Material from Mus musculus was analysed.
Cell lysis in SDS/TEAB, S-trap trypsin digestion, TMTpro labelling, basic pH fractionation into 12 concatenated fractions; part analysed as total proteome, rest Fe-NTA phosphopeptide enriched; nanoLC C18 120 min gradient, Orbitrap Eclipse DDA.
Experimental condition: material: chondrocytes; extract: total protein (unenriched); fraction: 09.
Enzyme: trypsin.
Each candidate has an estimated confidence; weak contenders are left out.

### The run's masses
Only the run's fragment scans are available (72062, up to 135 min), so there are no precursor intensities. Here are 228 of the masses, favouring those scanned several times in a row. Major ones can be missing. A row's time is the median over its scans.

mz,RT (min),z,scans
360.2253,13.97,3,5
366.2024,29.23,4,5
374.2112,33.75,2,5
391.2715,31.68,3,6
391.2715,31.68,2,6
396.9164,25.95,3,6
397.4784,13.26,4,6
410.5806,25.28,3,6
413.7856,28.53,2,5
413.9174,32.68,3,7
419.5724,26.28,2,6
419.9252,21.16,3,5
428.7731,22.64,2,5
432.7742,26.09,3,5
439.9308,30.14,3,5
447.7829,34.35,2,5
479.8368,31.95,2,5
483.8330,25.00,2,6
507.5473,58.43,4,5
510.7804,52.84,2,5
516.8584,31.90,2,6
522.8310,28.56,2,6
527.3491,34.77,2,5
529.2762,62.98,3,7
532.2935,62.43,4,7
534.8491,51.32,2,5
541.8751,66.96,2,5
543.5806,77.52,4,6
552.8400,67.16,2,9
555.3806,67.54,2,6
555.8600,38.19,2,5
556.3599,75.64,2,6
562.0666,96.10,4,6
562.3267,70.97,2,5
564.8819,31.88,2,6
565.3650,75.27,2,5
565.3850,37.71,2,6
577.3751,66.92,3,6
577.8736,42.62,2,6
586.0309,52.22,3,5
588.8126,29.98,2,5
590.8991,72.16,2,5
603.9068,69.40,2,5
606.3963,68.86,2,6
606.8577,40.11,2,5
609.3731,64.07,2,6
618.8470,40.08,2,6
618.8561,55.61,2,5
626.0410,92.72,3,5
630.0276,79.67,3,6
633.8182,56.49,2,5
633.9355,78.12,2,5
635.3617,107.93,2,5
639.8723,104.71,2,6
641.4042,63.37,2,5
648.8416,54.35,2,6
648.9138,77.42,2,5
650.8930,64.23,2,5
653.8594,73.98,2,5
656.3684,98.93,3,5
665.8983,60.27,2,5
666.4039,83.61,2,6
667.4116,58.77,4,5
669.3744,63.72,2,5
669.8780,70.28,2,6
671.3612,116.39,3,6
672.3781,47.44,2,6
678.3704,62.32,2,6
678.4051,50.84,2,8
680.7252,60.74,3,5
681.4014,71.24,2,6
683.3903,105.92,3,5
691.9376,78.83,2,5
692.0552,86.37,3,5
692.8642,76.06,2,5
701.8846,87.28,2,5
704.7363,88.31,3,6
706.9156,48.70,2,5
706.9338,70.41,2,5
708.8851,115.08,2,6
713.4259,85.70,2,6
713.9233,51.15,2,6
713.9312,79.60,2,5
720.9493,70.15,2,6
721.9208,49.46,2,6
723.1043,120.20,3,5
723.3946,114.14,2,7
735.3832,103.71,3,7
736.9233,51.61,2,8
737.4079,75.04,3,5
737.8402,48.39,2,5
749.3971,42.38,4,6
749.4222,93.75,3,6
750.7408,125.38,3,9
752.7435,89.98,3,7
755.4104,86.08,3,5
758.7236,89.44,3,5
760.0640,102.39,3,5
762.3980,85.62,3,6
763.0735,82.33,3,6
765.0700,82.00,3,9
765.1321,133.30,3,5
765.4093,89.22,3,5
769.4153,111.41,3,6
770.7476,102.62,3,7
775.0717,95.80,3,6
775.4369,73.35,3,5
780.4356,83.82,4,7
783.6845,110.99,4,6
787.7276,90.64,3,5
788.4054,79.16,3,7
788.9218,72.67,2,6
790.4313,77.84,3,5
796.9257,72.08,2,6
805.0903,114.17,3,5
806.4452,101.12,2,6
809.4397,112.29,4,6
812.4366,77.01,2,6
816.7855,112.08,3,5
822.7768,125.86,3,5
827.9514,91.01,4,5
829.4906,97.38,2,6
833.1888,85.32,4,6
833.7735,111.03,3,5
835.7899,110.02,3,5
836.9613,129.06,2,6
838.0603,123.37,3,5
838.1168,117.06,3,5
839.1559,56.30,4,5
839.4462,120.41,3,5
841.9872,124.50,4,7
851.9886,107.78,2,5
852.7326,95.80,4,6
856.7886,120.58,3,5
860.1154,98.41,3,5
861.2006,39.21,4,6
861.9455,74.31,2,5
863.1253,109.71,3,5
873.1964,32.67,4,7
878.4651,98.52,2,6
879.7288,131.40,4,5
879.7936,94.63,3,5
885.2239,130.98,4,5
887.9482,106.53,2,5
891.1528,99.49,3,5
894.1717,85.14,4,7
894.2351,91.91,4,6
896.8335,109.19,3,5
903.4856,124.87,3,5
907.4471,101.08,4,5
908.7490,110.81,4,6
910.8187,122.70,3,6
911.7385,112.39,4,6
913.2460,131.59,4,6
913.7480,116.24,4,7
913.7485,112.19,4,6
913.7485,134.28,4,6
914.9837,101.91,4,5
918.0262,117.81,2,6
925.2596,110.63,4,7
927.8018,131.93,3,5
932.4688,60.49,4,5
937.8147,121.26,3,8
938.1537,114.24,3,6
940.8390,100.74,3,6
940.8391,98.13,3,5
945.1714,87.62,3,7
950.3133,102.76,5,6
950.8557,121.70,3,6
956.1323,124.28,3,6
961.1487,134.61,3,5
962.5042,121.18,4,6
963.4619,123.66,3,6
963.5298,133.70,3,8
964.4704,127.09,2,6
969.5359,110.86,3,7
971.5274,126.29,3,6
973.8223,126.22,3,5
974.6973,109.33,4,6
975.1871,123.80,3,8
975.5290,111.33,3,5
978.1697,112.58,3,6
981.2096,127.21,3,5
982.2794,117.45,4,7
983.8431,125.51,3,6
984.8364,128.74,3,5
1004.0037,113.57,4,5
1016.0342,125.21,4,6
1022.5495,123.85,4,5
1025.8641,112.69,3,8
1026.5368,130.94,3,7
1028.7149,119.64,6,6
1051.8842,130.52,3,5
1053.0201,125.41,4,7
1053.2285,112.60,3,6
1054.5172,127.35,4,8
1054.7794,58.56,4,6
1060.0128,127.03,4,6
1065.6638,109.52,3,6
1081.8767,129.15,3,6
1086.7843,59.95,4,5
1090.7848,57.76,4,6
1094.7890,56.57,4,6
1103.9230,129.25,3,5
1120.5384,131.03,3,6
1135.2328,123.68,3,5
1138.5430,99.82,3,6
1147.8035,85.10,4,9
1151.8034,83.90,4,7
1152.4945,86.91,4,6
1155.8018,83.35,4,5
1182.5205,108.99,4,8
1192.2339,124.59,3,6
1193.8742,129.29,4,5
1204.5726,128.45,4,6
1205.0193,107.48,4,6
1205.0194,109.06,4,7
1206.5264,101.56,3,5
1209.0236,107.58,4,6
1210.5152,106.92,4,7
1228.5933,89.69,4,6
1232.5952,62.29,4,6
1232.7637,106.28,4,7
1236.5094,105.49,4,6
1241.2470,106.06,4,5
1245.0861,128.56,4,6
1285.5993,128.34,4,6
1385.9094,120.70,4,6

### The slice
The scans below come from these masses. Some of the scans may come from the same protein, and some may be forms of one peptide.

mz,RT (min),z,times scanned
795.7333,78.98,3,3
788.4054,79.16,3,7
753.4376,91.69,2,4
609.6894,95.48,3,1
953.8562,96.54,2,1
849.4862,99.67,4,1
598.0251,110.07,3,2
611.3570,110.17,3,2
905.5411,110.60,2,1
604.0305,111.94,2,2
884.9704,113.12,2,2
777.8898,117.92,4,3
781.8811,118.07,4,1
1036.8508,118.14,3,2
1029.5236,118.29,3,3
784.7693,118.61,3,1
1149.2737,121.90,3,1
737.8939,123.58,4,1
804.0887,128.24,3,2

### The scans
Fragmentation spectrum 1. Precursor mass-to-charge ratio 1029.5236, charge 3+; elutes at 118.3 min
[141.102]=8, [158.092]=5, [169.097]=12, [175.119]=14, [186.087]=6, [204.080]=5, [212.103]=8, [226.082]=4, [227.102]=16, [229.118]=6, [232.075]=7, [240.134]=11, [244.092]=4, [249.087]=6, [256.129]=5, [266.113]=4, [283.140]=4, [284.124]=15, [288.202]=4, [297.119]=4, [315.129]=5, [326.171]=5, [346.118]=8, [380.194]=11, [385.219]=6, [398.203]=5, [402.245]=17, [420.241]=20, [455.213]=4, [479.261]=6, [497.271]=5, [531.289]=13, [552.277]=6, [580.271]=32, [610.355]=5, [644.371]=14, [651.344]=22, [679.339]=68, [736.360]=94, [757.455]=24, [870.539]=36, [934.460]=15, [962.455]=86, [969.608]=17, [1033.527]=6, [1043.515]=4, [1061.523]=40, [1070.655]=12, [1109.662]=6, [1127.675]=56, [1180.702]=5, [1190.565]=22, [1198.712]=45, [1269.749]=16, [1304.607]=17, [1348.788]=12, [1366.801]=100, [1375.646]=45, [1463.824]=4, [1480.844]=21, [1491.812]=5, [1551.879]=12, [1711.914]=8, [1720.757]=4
Annotated peaks: 141.102 -> internal PA-CO | 158.092 -> y1-NH3 | 169.097 -> internal PA | 175.119 -> y1 | 186.087 -> internal NA | 204.080 -> internal AC[Carbamidomethyl]-CO | 212.103 -> internal NP | 226.082 -> internal EN-H2O | 227.102 -> internal PE | 229.118 -> internal EV | 232.075 -> internal AC[Carbamidomethyl] | 240.134 -> internal PAA | 244.092 -> internal EN | 266.113 -> internal GPE-H2O | 283.140 -> internal ANP | 284.124 -> internal GPE | 288.202 -> y2 | 297.119 -> internal ENA-H2O | 315.129 -> internal ENA | 326.171 -> internal PEV | 346.118 -> internal NAC[Carbamidomethyl] | 385.219 -> y3-NH3 | 398.203 -> internal PAAGT | 402.245 -> y3 | 420.241 -> b1 | 455.213 -> internal PEVE | 497.271 -> internal PAAGTV | 531.289 -> y4 | 552.277 -> a2 | 580.271 -> b2 | 644.371 -> y5 | 651.344 -> a3 | 679.339 -> b3 | 736.360 -> b4 | 757.455 -> y6 | 870.539 -> y7 | 934.460 -> a6 | 962.455 -> b6 | 969.608 -> y8 | 1033.527 -> a7 | 1043.515 -> b7-H2O | 1061.523 -> b7 | 1070.655 -> y9 | 1109.662 -> y10-H2O | 1127.675 -> y10 | 1180.702 -> y11-H2O | 1190.565 -> b8 | 1198.712 -> y11 | 1269.749 -> y12 | 1304.607 -> b9 | 1348.788 -> y13-H2O | 1366.801 -> y13 | 1375.646 -> b10 | 1463.824 -> y14-NH3 | 1480.844 -> y14 | 1551.879 -> y15 | 1711.914 -> y16 | 1720.757 -> b13
Matches:
  [TMTpro]-DC[Carbamidomethyl]VGPEVENAC[Carbamidomethyl]ANPAAGTVILLENLR, 0.99
Source protein: Phosphoglycerate kinase 1 (Pgk1, P09411)

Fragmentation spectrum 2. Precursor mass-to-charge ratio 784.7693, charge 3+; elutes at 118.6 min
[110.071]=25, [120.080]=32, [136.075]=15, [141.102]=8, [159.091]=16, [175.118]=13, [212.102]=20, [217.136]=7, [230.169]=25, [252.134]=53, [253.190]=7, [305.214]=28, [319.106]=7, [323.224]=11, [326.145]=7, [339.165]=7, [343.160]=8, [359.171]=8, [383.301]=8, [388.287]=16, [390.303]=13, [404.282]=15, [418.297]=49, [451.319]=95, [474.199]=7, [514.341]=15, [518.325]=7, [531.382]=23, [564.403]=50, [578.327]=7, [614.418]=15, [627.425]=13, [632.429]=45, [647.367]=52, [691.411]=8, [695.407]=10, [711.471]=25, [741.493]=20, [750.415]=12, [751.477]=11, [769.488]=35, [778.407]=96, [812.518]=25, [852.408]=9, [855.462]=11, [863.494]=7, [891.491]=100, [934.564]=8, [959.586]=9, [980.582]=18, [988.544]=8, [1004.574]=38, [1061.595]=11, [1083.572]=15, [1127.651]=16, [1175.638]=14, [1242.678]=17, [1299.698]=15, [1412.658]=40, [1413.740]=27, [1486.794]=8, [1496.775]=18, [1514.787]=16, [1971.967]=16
Annotated peaks: 120.080 -> imm. F | 305.214 -> tag ion | 319.106 -> internal GGGM[Oxidation] | 404.282 -> b1 | 451.319 -> y1 | 518.325 -> b2 | 564.403 -> y2 | 647.367 -> b3 | 711.471 -> y3 | 750.415 -> a4 | 778.407 -> b4 | 812.518 -> y4 | 863.494 -> a5 | 891.491 -> b5 | 959.586 -> y5 | 1004.574 -> b6 | 1061.595 -> b7 | 1175.638 -> b9
Matches:
  [TMTpro]-VNEMIIGGGM[Oxidation]AFTFLK[TMTpro], 0.99
Source protein: Phosphoglycerate kinase 1 (Pgk1, P09411)

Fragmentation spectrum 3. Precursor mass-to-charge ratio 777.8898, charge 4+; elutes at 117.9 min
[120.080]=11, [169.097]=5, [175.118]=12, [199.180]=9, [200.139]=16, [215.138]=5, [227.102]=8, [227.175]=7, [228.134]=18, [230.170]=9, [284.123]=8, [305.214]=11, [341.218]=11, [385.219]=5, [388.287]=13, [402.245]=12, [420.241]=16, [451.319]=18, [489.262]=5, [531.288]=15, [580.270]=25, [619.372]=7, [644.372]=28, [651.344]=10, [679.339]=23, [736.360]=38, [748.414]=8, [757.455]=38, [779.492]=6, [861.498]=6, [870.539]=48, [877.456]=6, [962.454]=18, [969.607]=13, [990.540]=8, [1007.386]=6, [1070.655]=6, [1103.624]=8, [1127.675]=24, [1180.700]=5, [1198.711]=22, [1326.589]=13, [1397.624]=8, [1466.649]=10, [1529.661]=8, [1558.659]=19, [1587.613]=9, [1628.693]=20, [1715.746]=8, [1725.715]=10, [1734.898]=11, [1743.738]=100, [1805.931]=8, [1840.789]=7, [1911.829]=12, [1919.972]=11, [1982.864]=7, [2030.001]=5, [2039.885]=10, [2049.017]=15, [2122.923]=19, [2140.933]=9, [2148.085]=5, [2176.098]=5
Relative to scan 1, this peptide measures about 21.98 Da heavier. Shared peaks include that scan's y4, y5, y6, y7, y8, y9, y10 and y11. Shifted by that mass: scan 1's b9 to 1326.589, b10 to 1397.624.
Annotated peaks: 169.097 -> internal PA | 175.118 -> y1 | 199.180 -> internal IL-CO | 200.139 -> internal NL-CO | 227.102 -> internal PE | 227.175 -> internal IL | 228.134 -> internal NL | 284.123 -> internal GPE | 305.214 -> tag ion | 385.219 -> y3-NH3 | 402.245 -> y3 | 420.241 -> b1 | 531.288 -> y4 | 580.270 -> b2 | 644.372 -> y5 | 651.344 -> a3 | 679.339 -> b3 | 736.360 -> b4 | 757.455 -> y6 | 870.539 -> y7 | 962.454 -> b6 | 969.607 -> y8 | 1070.655 -> y9 | 1127.675 -> y10 | 1180.700 -> y11-H2O | 1198.711 -> y11 | 1326.589 -> b9 | 1397.624 -> b10 | 1628.693 -> b12 | 1725.715 -> b13-NH3 | 2030.001 -> y19-H2O | 2122.923 -> b18-NH3
Matches:
  [TMTpro]-DC[Carbamidomethyl]VGPEVENAC[Carbamidomethyl]ANPAAGTVILLENLR plus a sodium ion in place of a proton (+21.982 Da), site not determined, 0.90
Source protein: Phosphoglycerate kinase 1 (Pgk1, P09411)

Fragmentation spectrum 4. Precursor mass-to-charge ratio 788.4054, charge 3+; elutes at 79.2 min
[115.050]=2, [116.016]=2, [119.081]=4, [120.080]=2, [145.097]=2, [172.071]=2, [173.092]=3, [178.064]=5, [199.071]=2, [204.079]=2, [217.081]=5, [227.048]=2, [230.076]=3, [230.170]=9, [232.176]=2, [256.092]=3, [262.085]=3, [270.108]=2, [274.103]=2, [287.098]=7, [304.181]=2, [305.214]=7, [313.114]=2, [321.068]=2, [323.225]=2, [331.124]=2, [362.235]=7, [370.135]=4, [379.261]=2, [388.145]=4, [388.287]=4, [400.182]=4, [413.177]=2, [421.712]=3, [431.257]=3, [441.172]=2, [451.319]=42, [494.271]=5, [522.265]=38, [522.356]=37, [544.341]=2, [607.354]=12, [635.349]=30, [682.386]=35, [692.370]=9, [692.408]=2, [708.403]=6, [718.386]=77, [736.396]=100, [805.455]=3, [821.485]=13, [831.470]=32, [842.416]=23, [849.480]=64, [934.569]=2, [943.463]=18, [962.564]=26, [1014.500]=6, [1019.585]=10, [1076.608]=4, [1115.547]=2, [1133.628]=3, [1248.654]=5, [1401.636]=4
Annotated peaks: 115.050 -> internal GG | 145.097 -> internal TA-CO | 172.071 -> internal GGG | 173.092 -> internal TA | 199.071 -> internal DT-H2O | 217.081 -> internal DT | 230.076 -> internal GGD | 256.092 -> internal GDT-H2O | 262.085 -> internal TC[Carbamidomethyl] | 274.103 -> internal GDT | 287.098 -> internal GGGD | 305.214 -> tag ion | 321.068 -> internal C[Carbamidomethyl]C[Carbamidomethyl] | 331.124 -> internal GGDT | 362.235 -> b1 | 421.712 -> y4++ | 451.319 -> y1 | 494.271 -> a2 | 522.265 -> b2 | 522.356 -> y2 | 607.354 -> a3 | 635.349 -> b3 | 682.386 -> y3 | 708.403 -> a4 | 718.386 -> b4-H2O | 736.396 -> b4 | 821.485 -> a5 | 831.470 -> b5-H2O | 842.416 -> y4 | 849.480 -> b5 | 934.569 -> a6 | 943.463 -> y5 | 962.564 -> b6 | 1014.500 -> y6 | 1019.585 -> b7 | 1076.608 -> b8 | 1115.547 -> y7 | 1133.628 -> b9 | 1248.654 -> b10 | 1401.636 -> y11
Matches:
  [TMTpro]-GC[Carbamidomethyl]ITIIGGGDTATC[Carbamidomethyl]C[Carbamidomethyl]AK[TMTpro], 0.99
Source protein: Phosphoglycerate kinase 1 (Pgk1, P09411)

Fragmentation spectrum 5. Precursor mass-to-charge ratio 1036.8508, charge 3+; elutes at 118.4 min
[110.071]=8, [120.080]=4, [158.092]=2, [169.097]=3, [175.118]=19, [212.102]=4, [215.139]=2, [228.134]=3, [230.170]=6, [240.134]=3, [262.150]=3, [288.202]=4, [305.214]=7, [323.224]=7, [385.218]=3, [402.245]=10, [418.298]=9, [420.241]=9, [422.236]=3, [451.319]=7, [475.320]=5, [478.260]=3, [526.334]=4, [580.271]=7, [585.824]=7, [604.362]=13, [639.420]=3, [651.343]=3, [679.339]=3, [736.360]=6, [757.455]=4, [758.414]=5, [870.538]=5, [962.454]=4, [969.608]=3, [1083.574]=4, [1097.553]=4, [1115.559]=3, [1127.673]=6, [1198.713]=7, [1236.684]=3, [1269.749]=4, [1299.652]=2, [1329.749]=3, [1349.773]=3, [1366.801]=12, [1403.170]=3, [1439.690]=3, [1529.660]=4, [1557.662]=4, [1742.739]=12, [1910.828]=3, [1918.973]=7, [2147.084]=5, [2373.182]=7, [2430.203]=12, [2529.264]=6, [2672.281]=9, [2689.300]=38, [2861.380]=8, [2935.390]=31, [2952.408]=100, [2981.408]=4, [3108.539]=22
The same neutral mass as scan 3, at another charge. The peaks in common include that scan's b6, y1, y3, y6, y7, y8, y10 and y11.
Annotated peaks: 158.092 -> y1-NH3 | 169.097 -> internal PA | 175.118 -> y1 | 212.102 -> internal NP | 228.134 -> internal NL | 240.134 -> internal PAA | 288.202 -> y2 | 305.214 -> tag ion | 385.218 -> y3-NH3 | 402.245 -> y3 | 420.241 -> b1 | 580.271 -> b2 | 651.343 -> a3 | 679.339 -> b3 | 736.360 -> b4 | 757.455 -> y6 | 870.538 -> y7 | 962.454 -> b6 | 969.608 -> y8 | 1127.673 -> y10 | 1198.713 -> y11 | 1269.749 -> y12 | 1349.773 -> y13-NH3 | 1366.801 -> y13 | 1529.660 -> a11 | 1557.662 -> b11 | 1742.739 -> b13 | 1910.828 -> b15 | 2147.084 -> y20 | 2373.182 -> y22 | 2430.203 -> y23 | 2529.264 -> y24 | 2672.281 -> y25-NH3 | 2689.300 -> y25 | 3108.539 -> precursor
Matches:
  [TMTpro]-DC[Carbamidomethyl]VGPEVENAC[Carbamidomethyl]ANPAAGTVILLENLR and a sodium ion in place of a proton (+21.982 Da), position not fixed by the fragments, 0.90
Source protein: Phosphoglycerate kinase 1 (Pgk1, P09411)

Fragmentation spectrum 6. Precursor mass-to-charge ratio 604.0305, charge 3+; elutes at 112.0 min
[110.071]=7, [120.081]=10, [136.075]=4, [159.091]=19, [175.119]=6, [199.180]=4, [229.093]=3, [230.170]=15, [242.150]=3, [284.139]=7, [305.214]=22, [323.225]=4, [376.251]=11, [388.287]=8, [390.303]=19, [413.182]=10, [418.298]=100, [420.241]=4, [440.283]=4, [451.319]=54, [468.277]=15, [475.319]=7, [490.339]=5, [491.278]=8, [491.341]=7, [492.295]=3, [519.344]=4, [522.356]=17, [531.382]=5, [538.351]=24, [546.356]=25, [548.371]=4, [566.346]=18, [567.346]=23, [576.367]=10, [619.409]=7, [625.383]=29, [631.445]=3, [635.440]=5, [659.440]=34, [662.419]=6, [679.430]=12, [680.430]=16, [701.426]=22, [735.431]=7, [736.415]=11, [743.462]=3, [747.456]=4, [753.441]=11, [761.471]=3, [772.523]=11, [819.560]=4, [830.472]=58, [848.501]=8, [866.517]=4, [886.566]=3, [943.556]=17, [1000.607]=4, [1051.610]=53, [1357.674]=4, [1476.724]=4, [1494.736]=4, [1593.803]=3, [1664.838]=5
Annotated peaks: 305.214 -> tag ion | 390.303 -> a1 | 418.298 -> b1 | 451.319 -> y1 | 546.356 -> b2 | 566.346 -> y2 | 631.445 -> a3 | 659.440 -> b3 | 679.430 -> y3 | 772.523 -> b4 | 886.566 -> b5 | 1000.607 -> b6
Matches:
  [TMTpro]-IQLINNMLDK[TMTpro], 0.99
Source protein: Phosphoglycerate kinase 1 (Pgk1, P09411)
Likely interfering peptide: [TMTpro]-IPWELLQSSK[TMTpro] [z=3] - 538.351 -> y2 | 625.383 -> y3 | 701.426 -> b3 | 753.441 -> y4 | 830.472 -> b4 | 943.556 -> b5

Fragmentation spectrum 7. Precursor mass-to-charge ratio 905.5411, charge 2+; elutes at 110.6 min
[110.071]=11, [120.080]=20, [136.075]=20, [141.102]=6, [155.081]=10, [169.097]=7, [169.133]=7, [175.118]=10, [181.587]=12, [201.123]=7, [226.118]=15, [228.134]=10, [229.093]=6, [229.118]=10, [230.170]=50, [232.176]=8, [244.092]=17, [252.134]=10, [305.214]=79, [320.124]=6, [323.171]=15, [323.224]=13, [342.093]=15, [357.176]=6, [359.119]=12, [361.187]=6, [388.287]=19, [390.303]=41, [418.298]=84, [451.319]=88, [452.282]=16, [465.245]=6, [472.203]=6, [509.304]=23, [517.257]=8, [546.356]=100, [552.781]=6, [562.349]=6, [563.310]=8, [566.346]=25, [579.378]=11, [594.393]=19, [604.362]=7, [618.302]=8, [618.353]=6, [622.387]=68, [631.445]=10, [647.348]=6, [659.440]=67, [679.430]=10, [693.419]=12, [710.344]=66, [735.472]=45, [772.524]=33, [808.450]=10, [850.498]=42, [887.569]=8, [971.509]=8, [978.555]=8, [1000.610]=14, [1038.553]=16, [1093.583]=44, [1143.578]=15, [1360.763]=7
Same neutral mass as scan 6, in a different charge state. Recurring here: scan 6's b1, b2, b3, b4, b6, y1, y2 and y3.
Annotated peaks: 305.214 -> tag ion | 390.303 -> a1 | 418.298 -> b1 | 451.319 -> y1 | 546.356 -> b2 | 566.346 -> y2 | 631.445 -> a3 | 659.440 -> b3 | 679.430 -> y3 | 772.524 -> b4 | 1000.610 -> b6 | 1038.553 -> y6
Matches:
  [TMTpro]-IQLINNMLDK[TMTpro], 0.99
Source protein: Phosphoglycerate kinase 1 (Pgk1, P09411)
Likely interfering peptide: [TMTpro]-FGLLDQDLSNIGPAYDNQK[TMTpro] [z=3] - 509.304 -> b2 | 579.378 -> y2 | 622.387 -> b3 | 693.419 -> y3 | 735.472 -> b4 | 808.450 -> y4 | 850.498 -> b5 | 971.509 -> y5 | 978.555 -> b6 | 1093.583 -> b7

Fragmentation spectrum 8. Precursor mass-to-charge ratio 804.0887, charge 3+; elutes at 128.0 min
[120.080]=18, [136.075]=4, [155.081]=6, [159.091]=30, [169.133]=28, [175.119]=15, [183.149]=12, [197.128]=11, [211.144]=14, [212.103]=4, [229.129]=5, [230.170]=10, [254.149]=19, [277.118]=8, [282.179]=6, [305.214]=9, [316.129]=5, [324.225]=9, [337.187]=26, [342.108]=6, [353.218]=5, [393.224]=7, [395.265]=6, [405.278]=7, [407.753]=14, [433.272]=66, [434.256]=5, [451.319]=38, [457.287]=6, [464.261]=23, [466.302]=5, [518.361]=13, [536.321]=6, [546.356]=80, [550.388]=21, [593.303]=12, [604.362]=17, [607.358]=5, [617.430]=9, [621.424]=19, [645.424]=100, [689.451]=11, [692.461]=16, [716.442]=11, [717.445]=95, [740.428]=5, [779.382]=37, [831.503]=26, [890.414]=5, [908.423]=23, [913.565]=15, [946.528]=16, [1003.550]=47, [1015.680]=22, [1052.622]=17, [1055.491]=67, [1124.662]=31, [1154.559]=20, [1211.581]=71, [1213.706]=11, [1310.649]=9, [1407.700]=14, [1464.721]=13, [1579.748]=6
Annotated peaks: 120.080 -> imm. F | 155.081 -> internal GP | 159.091 -> imm. W | 169.133 -> internal PV-CO | 175.119 -> y1 | 197.128 -> internal PV | 229.129 -> y2-NH3 | 254.149 -> internal GPV | 277.118 -> internal FE | 305.214 -> tag ion | 316.129 -> internal EW | 353.218 -> internal PVGV | 393.224 -> y3 | 405.278 -> a1 | 433.272 -> b1 | 464.261 -> y4 | 518.361 -> a2 | 546.356 -> b2 | 593.303 -> y5 | 617.430 -> a3 | 645.424 -> b3 | 779.382 -> y6 | 831.503 -> b4 | 890.414 -> y7-H2O | 908.423 -> y7 | 946.528 -> b5 | 1003.550 -> b6 | 1055.491 -> y8 | 1154.559 -> y9 | 1211.581 -> y10 | 1310.649 -> y11 | 1407.700 -> y12 | 1464.721 -> y13 | 1579.748 -> y14
Matches:
  [TMTpro]-QIVWN[Deamidated]GPVGVFEWEAFAR, 0.99
Source protein: Phosphoglycerate kinase 1 (Pgk1, P09411)

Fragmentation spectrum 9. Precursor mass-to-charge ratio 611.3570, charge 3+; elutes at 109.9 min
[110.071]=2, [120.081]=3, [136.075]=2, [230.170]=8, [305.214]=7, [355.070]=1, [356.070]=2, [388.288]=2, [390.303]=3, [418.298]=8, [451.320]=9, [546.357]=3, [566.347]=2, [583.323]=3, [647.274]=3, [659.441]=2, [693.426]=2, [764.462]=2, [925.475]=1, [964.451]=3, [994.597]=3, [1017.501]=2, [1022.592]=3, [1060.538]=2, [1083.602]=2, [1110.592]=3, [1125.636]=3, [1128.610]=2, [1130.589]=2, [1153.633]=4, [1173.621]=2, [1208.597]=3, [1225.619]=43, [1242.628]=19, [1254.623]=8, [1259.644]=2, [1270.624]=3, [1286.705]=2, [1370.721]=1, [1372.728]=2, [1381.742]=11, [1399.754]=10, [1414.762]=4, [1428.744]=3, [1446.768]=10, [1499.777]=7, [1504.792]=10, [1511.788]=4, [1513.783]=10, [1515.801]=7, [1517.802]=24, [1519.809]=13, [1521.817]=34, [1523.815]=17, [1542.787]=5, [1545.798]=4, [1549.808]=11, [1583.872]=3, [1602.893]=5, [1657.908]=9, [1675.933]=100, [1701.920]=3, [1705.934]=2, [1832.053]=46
Annotated peaks: no ion series assigned
Matches: not identified

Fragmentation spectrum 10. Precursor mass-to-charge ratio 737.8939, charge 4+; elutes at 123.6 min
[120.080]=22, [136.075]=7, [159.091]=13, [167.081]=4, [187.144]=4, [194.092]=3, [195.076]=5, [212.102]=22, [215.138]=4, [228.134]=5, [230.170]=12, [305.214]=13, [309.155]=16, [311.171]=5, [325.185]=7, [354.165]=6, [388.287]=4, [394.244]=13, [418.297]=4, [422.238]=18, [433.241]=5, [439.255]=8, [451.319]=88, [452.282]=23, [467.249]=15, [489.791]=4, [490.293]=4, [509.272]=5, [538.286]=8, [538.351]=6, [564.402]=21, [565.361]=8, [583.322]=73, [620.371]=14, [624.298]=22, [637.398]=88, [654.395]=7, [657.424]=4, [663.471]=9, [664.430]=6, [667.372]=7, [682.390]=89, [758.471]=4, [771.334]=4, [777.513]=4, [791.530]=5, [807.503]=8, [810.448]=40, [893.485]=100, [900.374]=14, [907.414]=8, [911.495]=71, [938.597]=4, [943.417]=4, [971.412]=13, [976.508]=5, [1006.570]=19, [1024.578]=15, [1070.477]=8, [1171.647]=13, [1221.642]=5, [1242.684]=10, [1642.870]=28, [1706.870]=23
Annotated peaks: 120.080 -> imm. F | 159.091 -> imm. W | 187.144 -> internal TI-CO | 212.102 -> internal PN | 215.138 -> internal TI | 228.134 -> internal VQ | 305.214 -> tag ion | 309.155 -> internal PPN | 325.185 -> internal PNI | 422.238 -> internal PPNI | 433.241 -> internal TIFA | 451.319 -> y1 | 452.282 -> b1 | 509.272 -> internal PPNIS | 583.322 -> b2 | 620.371 -> y2-NH3 | 624.298 -> internal PPNISD | 637.398 -> y2 | 654.395 -> a3 | 682.390 -> b3 | 807.503 -> y4 | 810.448 -> b4 | 893.485 -> b5-H2O | 911.495 -> b5 | 1006.570 -> b6-H2O | 1024.578 -> b6 | 1171.647 -> b7 | 1221.642 -> y8-CH4SO | 1242.684 -> b8 | 1642.870 -> y12-CH4SO | 1706.870 -> y12
Matches:
  [TMTpro]-FMVQTIFAPPNISDM[Oxidation]EAVWK[TMTpro], 0.99
Source protein: Vesicle-associated membrane protein-associated protein A (Vapa, Q9WV55)

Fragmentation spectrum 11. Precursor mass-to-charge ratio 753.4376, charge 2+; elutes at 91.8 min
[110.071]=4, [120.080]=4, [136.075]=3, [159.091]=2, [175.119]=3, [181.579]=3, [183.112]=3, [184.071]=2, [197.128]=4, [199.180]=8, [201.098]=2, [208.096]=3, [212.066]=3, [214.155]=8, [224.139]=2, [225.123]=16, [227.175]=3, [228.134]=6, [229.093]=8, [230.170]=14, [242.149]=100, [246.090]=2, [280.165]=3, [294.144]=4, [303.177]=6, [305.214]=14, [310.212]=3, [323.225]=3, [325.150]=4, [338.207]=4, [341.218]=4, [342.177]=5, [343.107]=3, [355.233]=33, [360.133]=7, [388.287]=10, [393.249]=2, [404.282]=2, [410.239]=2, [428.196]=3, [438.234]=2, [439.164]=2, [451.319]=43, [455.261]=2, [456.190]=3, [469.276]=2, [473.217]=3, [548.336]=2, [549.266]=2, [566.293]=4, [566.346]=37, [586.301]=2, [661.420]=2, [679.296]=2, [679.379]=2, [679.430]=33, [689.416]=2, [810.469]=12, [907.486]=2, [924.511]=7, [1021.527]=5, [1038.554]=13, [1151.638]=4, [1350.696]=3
Compared with scan 7, the neutral mass is about 304.21 Da lighter. Recurring here: that scan's y1, y2, y3 and y6. Shifted by that mass: scan 7's b2 to 242.149, b3 to 355.233.
Annotated peaks: 199.180 -> internal LI-CO | 201.098 -> internal NN-CO | 214.155 -> a2 | 224.139 -> b2-H2O | 225.123 -> b2-NH3 | 227.175 -> internal LI | 228.134 -> internal IN | 229.093 -> internal NN | 242.149 -> b2 | 246.090 -> internal NM | 305.214 -> tag ion | 338.207 -> b3-NH3 | 341.218 -> internal LIN | 342.177 -> internal INN | 355.233 -> b3 | 360.133 -> internal NNM | 451.319 -> y1 | 455.261 -> internal LINN | 469.276 -> internal QLIN | 473.217 -> internal INNM | 548.336 -> y2-H2O | 566.346 -> y2 | 661.420 -> y3-H2O | 679.379 -> b6-NH3 | 679.430 -> y3 | 810.469 -> y4 | 907.486 -> y5-NH3 | 924.511 -> y5 | 1021.527 -> y6-NH3 | 1038.554 -> y6 | 1151.638 -> y7
Matches:
  IQLINNMLDK[TMTpro], 0.99
Source protein: Phosphoglycerate kinase 1 (Pgk1, P09411)

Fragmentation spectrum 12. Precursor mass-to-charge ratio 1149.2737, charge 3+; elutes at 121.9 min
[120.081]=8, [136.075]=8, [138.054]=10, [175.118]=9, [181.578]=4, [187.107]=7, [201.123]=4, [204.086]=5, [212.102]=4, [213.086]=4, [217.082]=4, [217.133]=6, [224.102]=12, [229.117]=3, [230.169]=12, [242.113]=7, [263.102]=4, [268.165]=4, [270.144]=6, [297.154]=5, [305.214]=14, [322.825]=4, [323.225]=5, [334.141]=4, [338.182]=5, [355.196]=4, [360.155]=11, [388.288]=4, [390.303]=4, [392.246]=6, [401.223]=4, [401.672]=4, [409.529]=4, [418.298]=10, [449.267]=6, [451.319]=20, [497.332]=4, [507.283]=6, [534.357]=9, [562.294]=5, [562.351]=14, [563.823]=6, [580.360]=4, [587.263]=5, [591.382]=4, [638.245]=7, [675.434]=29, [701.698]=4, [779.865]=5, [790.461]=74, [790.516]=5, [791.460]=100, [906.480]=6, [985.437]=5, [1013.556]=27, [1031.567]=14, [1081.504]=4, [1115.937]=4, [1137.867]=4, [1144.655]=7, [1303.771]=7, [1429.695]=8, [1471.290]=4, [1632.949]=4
Annotated peaks: 120.081 -> imm. F | 136.075 -> imm. Y | 187.107 -> internal VS | 201.123 -> internal SI | 212.102 -> internal PN | 213.086 -> internal DP | 224.102 -> internal PGS-H2O | 229.117 -> internal ID | 242.113 -> internal PGS | 263.102 -> internal FD | 305.214 -> tag ion | 334.141 -> internal SVM[Oxidation] | 355.196 -> internal PGSI | 360.155 -> internal PFD | 392.246 -> b1 | 449.267 -> b2 | 451.319 -> y1 | 534.357 -> a3 | 562.351 -> b3 | 580.360 -> y2 | 638.245 -> internal PFDYD | 675.434 -> b4 | 790.461 -> b5 | 791.460 -> y4 | 906.480 -> y5 | 1013.556 -> b8-H2O | 1031.567 -> b8 | 1144.655 -> b9
Matches:
  [TMTpro]-SGIIDPGSIVTVSVM[Oxidation]LQPFDYDPNEK[TMTpro], 0.70
  [TMTpro]-SGIIDPGSIVTVSVMLQP[Oxidation]FDYDPNEK[TMTpro], 0.20
Source protein: Vesicle-associated membrane protein-associated protein A (Vapa, Q9WV55)

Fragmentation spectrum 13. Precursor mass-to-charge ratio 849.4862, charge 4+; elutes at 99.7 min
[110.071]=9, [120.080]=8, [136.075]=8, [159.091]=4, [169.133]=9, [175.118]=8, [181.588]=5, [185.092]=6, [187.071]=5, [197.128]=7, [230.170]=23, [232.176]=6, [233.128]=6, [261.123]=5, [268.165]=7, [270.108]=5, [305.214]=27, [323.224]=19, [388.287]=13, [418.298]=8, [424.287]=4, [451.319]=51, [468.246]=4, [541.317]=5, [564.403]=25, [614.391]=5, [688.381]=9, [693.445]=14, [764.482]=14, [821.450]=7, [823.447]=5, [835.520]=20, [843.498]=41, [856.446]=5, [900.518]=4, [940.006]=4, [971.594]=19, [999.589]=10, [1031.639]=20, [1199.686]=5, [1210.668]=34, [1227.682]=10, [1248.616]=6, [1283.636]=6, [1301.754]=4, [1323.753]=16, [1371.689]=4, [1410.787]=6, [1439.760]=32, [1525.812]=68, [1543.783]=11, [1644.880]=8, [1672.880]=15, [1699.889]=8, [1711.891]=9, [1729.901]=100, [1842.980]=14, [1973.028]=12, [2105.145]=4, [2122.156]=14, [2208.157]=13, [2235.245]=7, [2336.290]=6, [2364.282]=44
Annotated peaks: 136.075 -> imm. Y | 169.133 -> internal VP-CO | 197.128 -> internal VP | 268.165 -> internal PVA | 270.108 -> internal PDG | 305.214 -> tag ion | 418.298 -> b1 | 451.319 -> y1 | 468.246 -> internal PVAAE | 564.403 -> y2 | 614.391 -> b3-NH3 | 693.445 -> y3 | 764.482 -> y4 | 835.520 -> y5 | 843.498 -> b5 | 900.518 -> b6 | 971.594 -> a7 | 999.589 -> b7 | 1031.639 -> y7 | 1199.686 -> a9 | 1227.682 -> b9 | 1439.760 -> b11 | 2105.145 -> b14-NH3 | 2122.156 -> b14 | 2235.245 -> b15 | 2336.290 -> a16 | 2364.282 -> b16
Matches:
  [TMTpro]-LGRPDGVPMPDK[TMTpro]YSLEPVAAELK[TMTpro], 0.99
Source protein: Phosphoglycerate kinase 1 (Pgk1, P09411)

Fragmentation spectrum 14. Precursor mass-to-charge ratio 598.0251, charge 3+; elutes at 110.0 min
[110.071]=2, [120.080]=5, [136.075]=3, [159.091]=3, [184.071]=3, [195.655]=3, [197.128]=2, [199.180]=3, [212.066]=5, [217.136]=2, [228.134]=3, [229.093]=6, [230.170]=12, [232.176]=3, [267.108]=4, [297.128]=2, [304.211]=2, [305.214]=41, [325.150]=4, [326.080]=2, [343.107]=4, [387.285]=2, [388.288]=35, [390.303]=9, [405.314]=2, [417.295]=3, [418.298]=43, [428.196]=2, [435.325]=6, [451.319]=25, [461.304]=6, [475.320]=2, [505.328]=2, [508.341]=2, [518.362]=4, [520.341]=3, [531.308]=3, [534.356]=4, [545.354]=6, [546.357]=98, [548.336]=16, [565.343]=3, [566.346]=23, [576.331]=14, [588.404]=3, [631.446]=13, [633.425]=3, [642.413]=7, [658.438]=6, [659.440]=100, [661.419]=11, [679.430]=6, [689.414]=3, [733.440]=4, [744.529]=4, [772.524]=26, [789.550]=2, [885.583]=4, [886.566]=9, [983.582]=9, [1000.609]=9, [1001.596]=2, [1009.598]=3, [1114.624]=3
Annotated peaks: no ion series assigned
Matches: no confident match

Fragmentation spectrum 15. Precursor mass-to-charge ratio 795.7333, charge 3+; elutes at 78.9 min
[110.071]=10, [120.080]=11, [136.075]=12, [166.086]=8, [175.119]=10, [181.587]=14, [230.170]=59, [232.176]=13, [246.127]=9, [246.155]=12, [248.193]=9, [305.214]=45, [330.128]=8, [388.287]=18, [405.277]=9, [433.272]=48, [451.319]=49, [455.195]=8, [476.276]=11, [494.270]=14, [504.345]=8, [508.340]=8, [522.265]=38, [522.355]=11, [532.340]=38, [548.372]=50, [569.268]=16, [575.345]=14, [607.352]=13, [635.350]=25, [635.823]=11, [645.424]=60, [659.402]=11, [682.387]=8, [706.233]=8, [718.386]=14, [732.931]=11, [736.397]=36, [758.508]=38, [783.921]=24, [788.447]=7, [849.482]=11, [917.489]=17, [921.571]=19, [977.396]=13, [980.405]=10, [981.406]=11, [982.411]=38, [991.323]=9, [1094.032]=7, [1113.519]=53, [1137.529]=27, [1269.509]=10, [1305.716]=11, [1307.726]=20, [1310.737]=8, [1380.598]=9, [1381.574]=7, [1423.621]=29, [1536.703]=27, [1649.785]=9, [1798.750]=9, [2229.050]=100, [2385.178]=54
Annotated peaks: no ion series assigned
Matches: no reliable match

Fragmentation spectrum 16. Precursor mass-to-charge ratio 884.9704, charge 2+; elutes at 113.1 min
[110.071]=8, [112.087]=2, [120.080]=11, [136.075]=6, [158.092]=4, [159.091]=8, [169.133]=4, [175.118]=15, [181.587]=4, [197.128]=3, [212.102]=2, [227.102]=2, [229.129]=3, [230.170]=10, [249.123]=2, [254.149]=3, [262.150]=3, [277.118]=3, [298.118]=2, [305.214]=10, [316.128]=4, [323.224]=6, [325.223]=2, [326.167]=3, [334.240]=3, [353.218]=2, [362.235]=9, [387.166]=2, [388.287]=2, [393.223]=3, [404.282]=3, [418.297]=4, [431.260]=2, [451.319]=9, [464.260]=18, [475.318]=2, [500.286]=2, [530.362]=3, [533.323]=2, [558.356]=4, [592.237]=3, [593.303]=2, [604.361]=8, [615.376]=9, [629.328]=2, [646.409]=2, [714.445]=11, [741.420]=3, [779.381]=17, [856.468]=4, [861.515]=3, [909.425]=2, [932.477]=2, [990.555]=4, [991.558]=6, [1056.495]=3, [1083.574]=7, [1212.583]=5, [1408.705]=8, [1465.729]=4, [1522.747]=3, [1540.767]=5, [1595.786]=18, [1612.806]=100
Compared with scan 8, the neutral mass is about 641.32 Da lighter. Recurring here: scan 8's y1, y3, y4, y5 and y6. Moved by the same mass: scan 8's b6 to 362.235 (b1 here).
Annotated peaks: 112.087 -> imm. R-NH3 | 120.080 -> imm. F | 158.092 -> y1-NH3 | 159.091 -> imm. W | 175.118 -> y1 | 229.129 -> y2-NH3 | 254.149 -> internal PVG | 305.214 -> tag ion | 334.240 -> a1 | 353.218 -> internal PVGV | 362.235 -> b1 | 387.166 -> internal WEA | 393.223 -> y3 | 464.260 -> y4 | 500.286 -> internal PVGVF | 530.362 -> a3 | 558.356 -> b3 | 592.237 -> internal FEWE | 593.303 -> y5 | 615.376 -> b4 | 629.328 -> internal PVGVFE | 714.445 -> b5 | 779.381 -> y6 | 861.515 -> b6 | 990.555 -> b7
Matches:
  [TMTpro]-GPVGVFEWEAFAR, 0.99
Source protein: Phosphoglycerate kinase 1 (Pgk1, P09411)

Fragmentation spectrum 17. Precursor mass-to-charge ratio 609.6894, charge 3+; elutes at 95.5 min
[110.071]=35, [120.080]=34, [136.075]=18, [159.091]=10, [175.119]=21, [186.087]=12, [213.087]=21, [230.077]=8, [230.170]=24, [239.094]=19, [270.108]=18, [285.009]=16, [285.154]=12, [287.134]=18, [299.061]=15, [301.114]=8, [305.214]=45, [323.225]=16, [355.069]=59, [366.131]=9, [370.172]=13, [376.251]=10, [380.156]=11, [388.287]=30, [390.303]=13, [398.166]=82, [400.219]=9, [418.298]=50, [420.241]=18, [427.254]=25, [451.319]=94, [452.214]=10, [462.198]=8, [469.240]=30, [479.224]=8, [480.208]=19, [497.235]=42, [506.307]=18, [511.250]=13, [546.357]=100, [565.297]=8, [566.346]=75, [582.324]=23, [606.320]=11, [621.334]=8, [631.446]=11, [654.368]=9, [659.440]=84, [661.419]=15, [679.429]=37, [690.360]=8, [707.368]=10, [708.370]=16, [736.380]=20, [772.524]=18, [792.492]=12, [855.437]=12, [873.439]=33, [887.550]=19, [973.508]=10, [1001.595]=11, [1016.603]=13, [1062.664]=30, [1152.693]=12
Against scan 6, this peptide measures about 16.98 Da heavier. Recurring here: scan 6's b1, b2, b3, b4, y1, y2 and y3.
Annotated peaks: 305.214 -> tag ion | 390.303 -> a1 | 418.298 -> b1 | 451.319 -> y1 | 546.357 -> b2 | 566.346 -> y2 | 631.446 -> a3 | 659.440 -> b3 | 661.419 -> y3-H2O | 679.429 -> y3 | 772.524 -> b4 | 887.550 -> b5 | 1001.595 -> b6
Matches:
  [TMTpro]-IQLIN[Deamidated]NM[Oxidation]LDK[TMTpro], 0.95
Source protein: Phosphoglycerate kinase 1 (Pgk1, P09411)

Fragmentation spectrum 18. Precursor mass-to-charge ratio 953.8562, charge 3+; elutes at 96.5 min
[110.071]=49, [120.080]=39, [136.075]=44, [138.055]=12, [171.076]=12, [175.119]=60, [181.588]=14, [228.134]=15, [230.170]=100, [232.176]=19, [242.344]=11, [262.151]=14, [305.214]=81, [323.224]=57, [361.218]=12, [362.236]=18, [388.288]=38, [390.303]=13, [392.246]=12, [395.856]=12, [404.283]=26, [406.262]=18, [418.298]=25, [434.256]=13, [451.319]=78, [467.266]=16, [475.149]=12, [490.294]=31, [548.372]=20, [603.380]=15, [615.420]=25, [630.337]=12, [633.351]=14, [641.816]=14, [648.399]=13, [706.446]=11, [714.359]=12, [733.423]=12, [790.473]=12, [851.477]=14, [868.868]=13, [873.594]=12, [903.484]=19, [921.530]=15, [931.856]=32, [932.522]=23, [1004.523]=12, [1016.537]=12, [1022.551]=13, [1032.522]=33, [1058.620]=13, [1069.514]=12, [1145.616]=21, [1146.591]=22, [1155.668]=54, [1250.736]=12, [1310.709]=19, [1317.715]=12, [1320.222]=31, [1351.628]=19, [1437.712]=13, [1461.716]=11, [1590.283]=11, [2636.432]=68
Annotated peaks: 120.080 -> imm. F | 305.214 -> tag ion | 362.236 -> b1 | 451.319 -> y1 | 490.294 -> b2 | 603.380 -> b3 | 648.399 -> y3-CH4SO | 903.484 -> b6 | 1016.537 -> b16++ | 1032.522 -> b7 | 1145.616 -> b8 | 1146.591 -> b18++
Matches:
  [TMTpro]-GQLNADEISLRPAQSFLM[Oxidation]NK[TMTpro] via the M+3 peak, 0.40
  [TMTpro]-GQLNADEISLRPAQSFLM[Oxidation]N[Deamidated]K[TMTpro] via the M+2 peak, 0.30
Source protein: Eukaryotic translation initiation factor 4 gamma 2 (Eif4g2, Q62448), if the peptide is right

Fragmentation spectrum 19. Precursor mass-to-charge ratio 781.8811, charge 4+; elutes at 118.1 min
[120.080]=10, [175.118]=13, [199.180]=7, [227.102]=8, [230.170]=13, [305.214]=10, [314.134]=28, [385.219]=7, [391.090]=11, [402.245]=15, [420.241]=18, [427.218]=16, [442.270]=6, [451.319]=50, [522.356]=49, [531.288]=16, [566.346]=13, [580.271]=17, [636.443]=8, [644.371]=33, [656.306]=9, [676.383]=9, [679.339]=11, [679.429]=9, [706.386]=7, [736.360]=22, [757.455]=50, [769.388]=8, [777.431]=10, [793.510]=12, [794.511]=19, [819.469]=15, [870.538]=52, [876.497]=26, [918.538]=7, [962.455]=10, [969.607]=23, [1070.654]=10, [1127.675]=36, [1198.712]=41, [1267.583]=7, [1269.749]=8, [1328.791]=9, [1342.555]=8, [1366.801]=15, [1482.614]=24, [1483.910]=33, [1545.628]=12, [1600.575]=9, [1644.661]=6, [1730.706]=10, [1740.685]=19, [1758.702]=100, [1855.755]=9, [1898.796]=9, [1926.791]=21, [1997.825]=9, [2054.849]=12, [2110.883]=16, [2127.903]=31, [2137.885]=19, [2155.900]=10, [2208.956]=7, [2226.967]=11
Compared with scan 1, the neutral mass is about 37.95 Da heavier. Recurring here: scan 1's y6, y7, y8, y9, y10, y11, y12 and y13. Shifted by that mass: scan 1's b9 to 1342.555, b13 to 1758.702.
Annotated peaks: 175.118 -> y1 | 227.102 -> internal PE | 305.214 -> tag ion | 385.219 -> y3-NH3 | 402.245 -> y3 | 420.241 -> b1 | 531.288 -> y4 | 580.271 -> b2 | 644.371 -> y5 | 679.339 -> b3 | 736.360 -> b4 | 757.455 -> y6 | 870.538 -> y7 | 962.455 -> b6 | 969.607 -> y8 | 1070.654 -> y9 | 1127.675 -> y10 | 1198.712 -> y11 | 1269.749 -> y12 | 1342.555 -> b9 | 1366.801 -> y13 | 1644.661 -> b12 | 1730.706 -> a13 | 1740.685 -> b13-H2O | 1758.702 -> b13 | 1855.755 -> b14 | 1898.796 -> a15 | 1926.791 -> b15 | 1997.825 -> b16 | 2054.849 -> b17 | 2127.903 -> a18 | 2137.885 -> b18-H2O | 2155.900 -> b18
Matches:
  [TMTpro]-DC[Carbamidomethyl]VGPEVENAC[Carbamidomethyl]ANPAAGTVILLENLR with a calcium ion in place of two protons (+37.947 Da) (unlocalised), 0.90
Source protein: Phosphoglycerate kinase 1 (Pgk1, P09411)

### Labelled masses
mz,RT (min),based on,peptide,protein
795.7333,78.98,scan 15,no label,-
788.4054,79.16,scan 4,[TMTpro]-GC[Carbamidomethyl]ITIIGGGDTATC[Carbamidomethyl]C[Carbamidomethyl]AK[TMTpro],Pgk1
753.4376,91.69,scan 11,IQLINNMLDK[TMTpro],Pgk1
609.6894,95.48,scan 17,[TMTpro]-IQLIN[Deamidated]NM[Oxidation]LDK[TMTpro],Pgk1
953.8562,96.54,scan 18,[TMTpro]-GQLNADEISLRPAQSFLM[Oxidation]NK[TMTpro] via the M+3 peak (only a guess),"Eif4g2, if the peptide is right"
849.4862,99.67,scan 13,[TMTpro]-LGRPDGVPMPDK[TMTpro]YSLEPVAAELK[TMTpro],Pgk1
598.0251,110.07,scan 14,no label,-
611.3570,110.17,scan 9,no label,-
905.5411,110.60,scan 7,[TMTpro]-IQLINNMLDK[TMTpro],Pgk1
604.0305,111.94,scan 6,[TMTpro]-IQLINNMLDK[TMTpro],Pgk1
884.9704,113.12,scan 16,[TMTpro]-GPVGVFEWEAFAR,Pgk1
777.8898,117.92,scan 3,"[TMTpro]-DC[Carbamidomethyl]VGPEVENAC[Carbamidomethyl]ANPAAGTVILLENLR, carrying a sodium ion in place of a proton (+21.982 Da) at an undetermined site",Pgk1
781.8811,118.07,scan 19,"[TMTpro]-DC[Carbamidomethyl]VGPEVENAC[Carbamidomethyl]ANPAAGTVILLENLR and a calcium ion in place of two protons (+37.947 Da), position not fixed by the fragments",Pgk1
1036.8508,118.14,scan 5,"[TMTpro]-DC[Carbamidomethyl]VGPEVENAC[Carbamidomethyl]ANPAAGTVILLENLR and a sodium ion in place of a proton (+21.982 Da), position not fixed by the fragments",Pgk1
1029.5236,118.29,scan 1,[TMTpro]-DC[Carbamidomethyl]VGPEVENAC[Carbamidomethyl]ANPAAGTVILLENLR,Pgk1
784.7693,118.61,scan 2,[TMTpro]-VNEMIIGGGM[Oxidation]AFTFLK[TMTpro],Pgk1
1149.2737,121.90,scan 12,[TMTpro]-SGIIDPGSIVTVSVM[Oxidation]LQPFDYDPNEK[TMTpro] (site uncertain),Vapa
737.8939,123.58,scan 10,[TMTpro]-FMVQTIFAPPNISDM[Oxidation]EAVWK[TMTpro],Vapa
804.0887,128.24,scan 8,[TMTpro]-QIVWN[Deamidated]GPVGVFEWEAFAR,Pgk1

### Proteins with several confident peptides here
- Scans 1, 2, 3, 4, 5, 6, 7, 8, 11, 13, 16, 17 and 19: 7 peptides of Phosphoglycerate kinase 1 (Pgk1, P09411). These scans cover residues 64-86, 98-123, 221-246, 333-350 and 366-382 of its 417 residues.
- Scans 10 and 12: 2 peptides of Vesicle-associated membrane protein-associated protein A (Vapa, Q9WV55). These scans cover residues 65-90 and 95-114 of its 249 residues.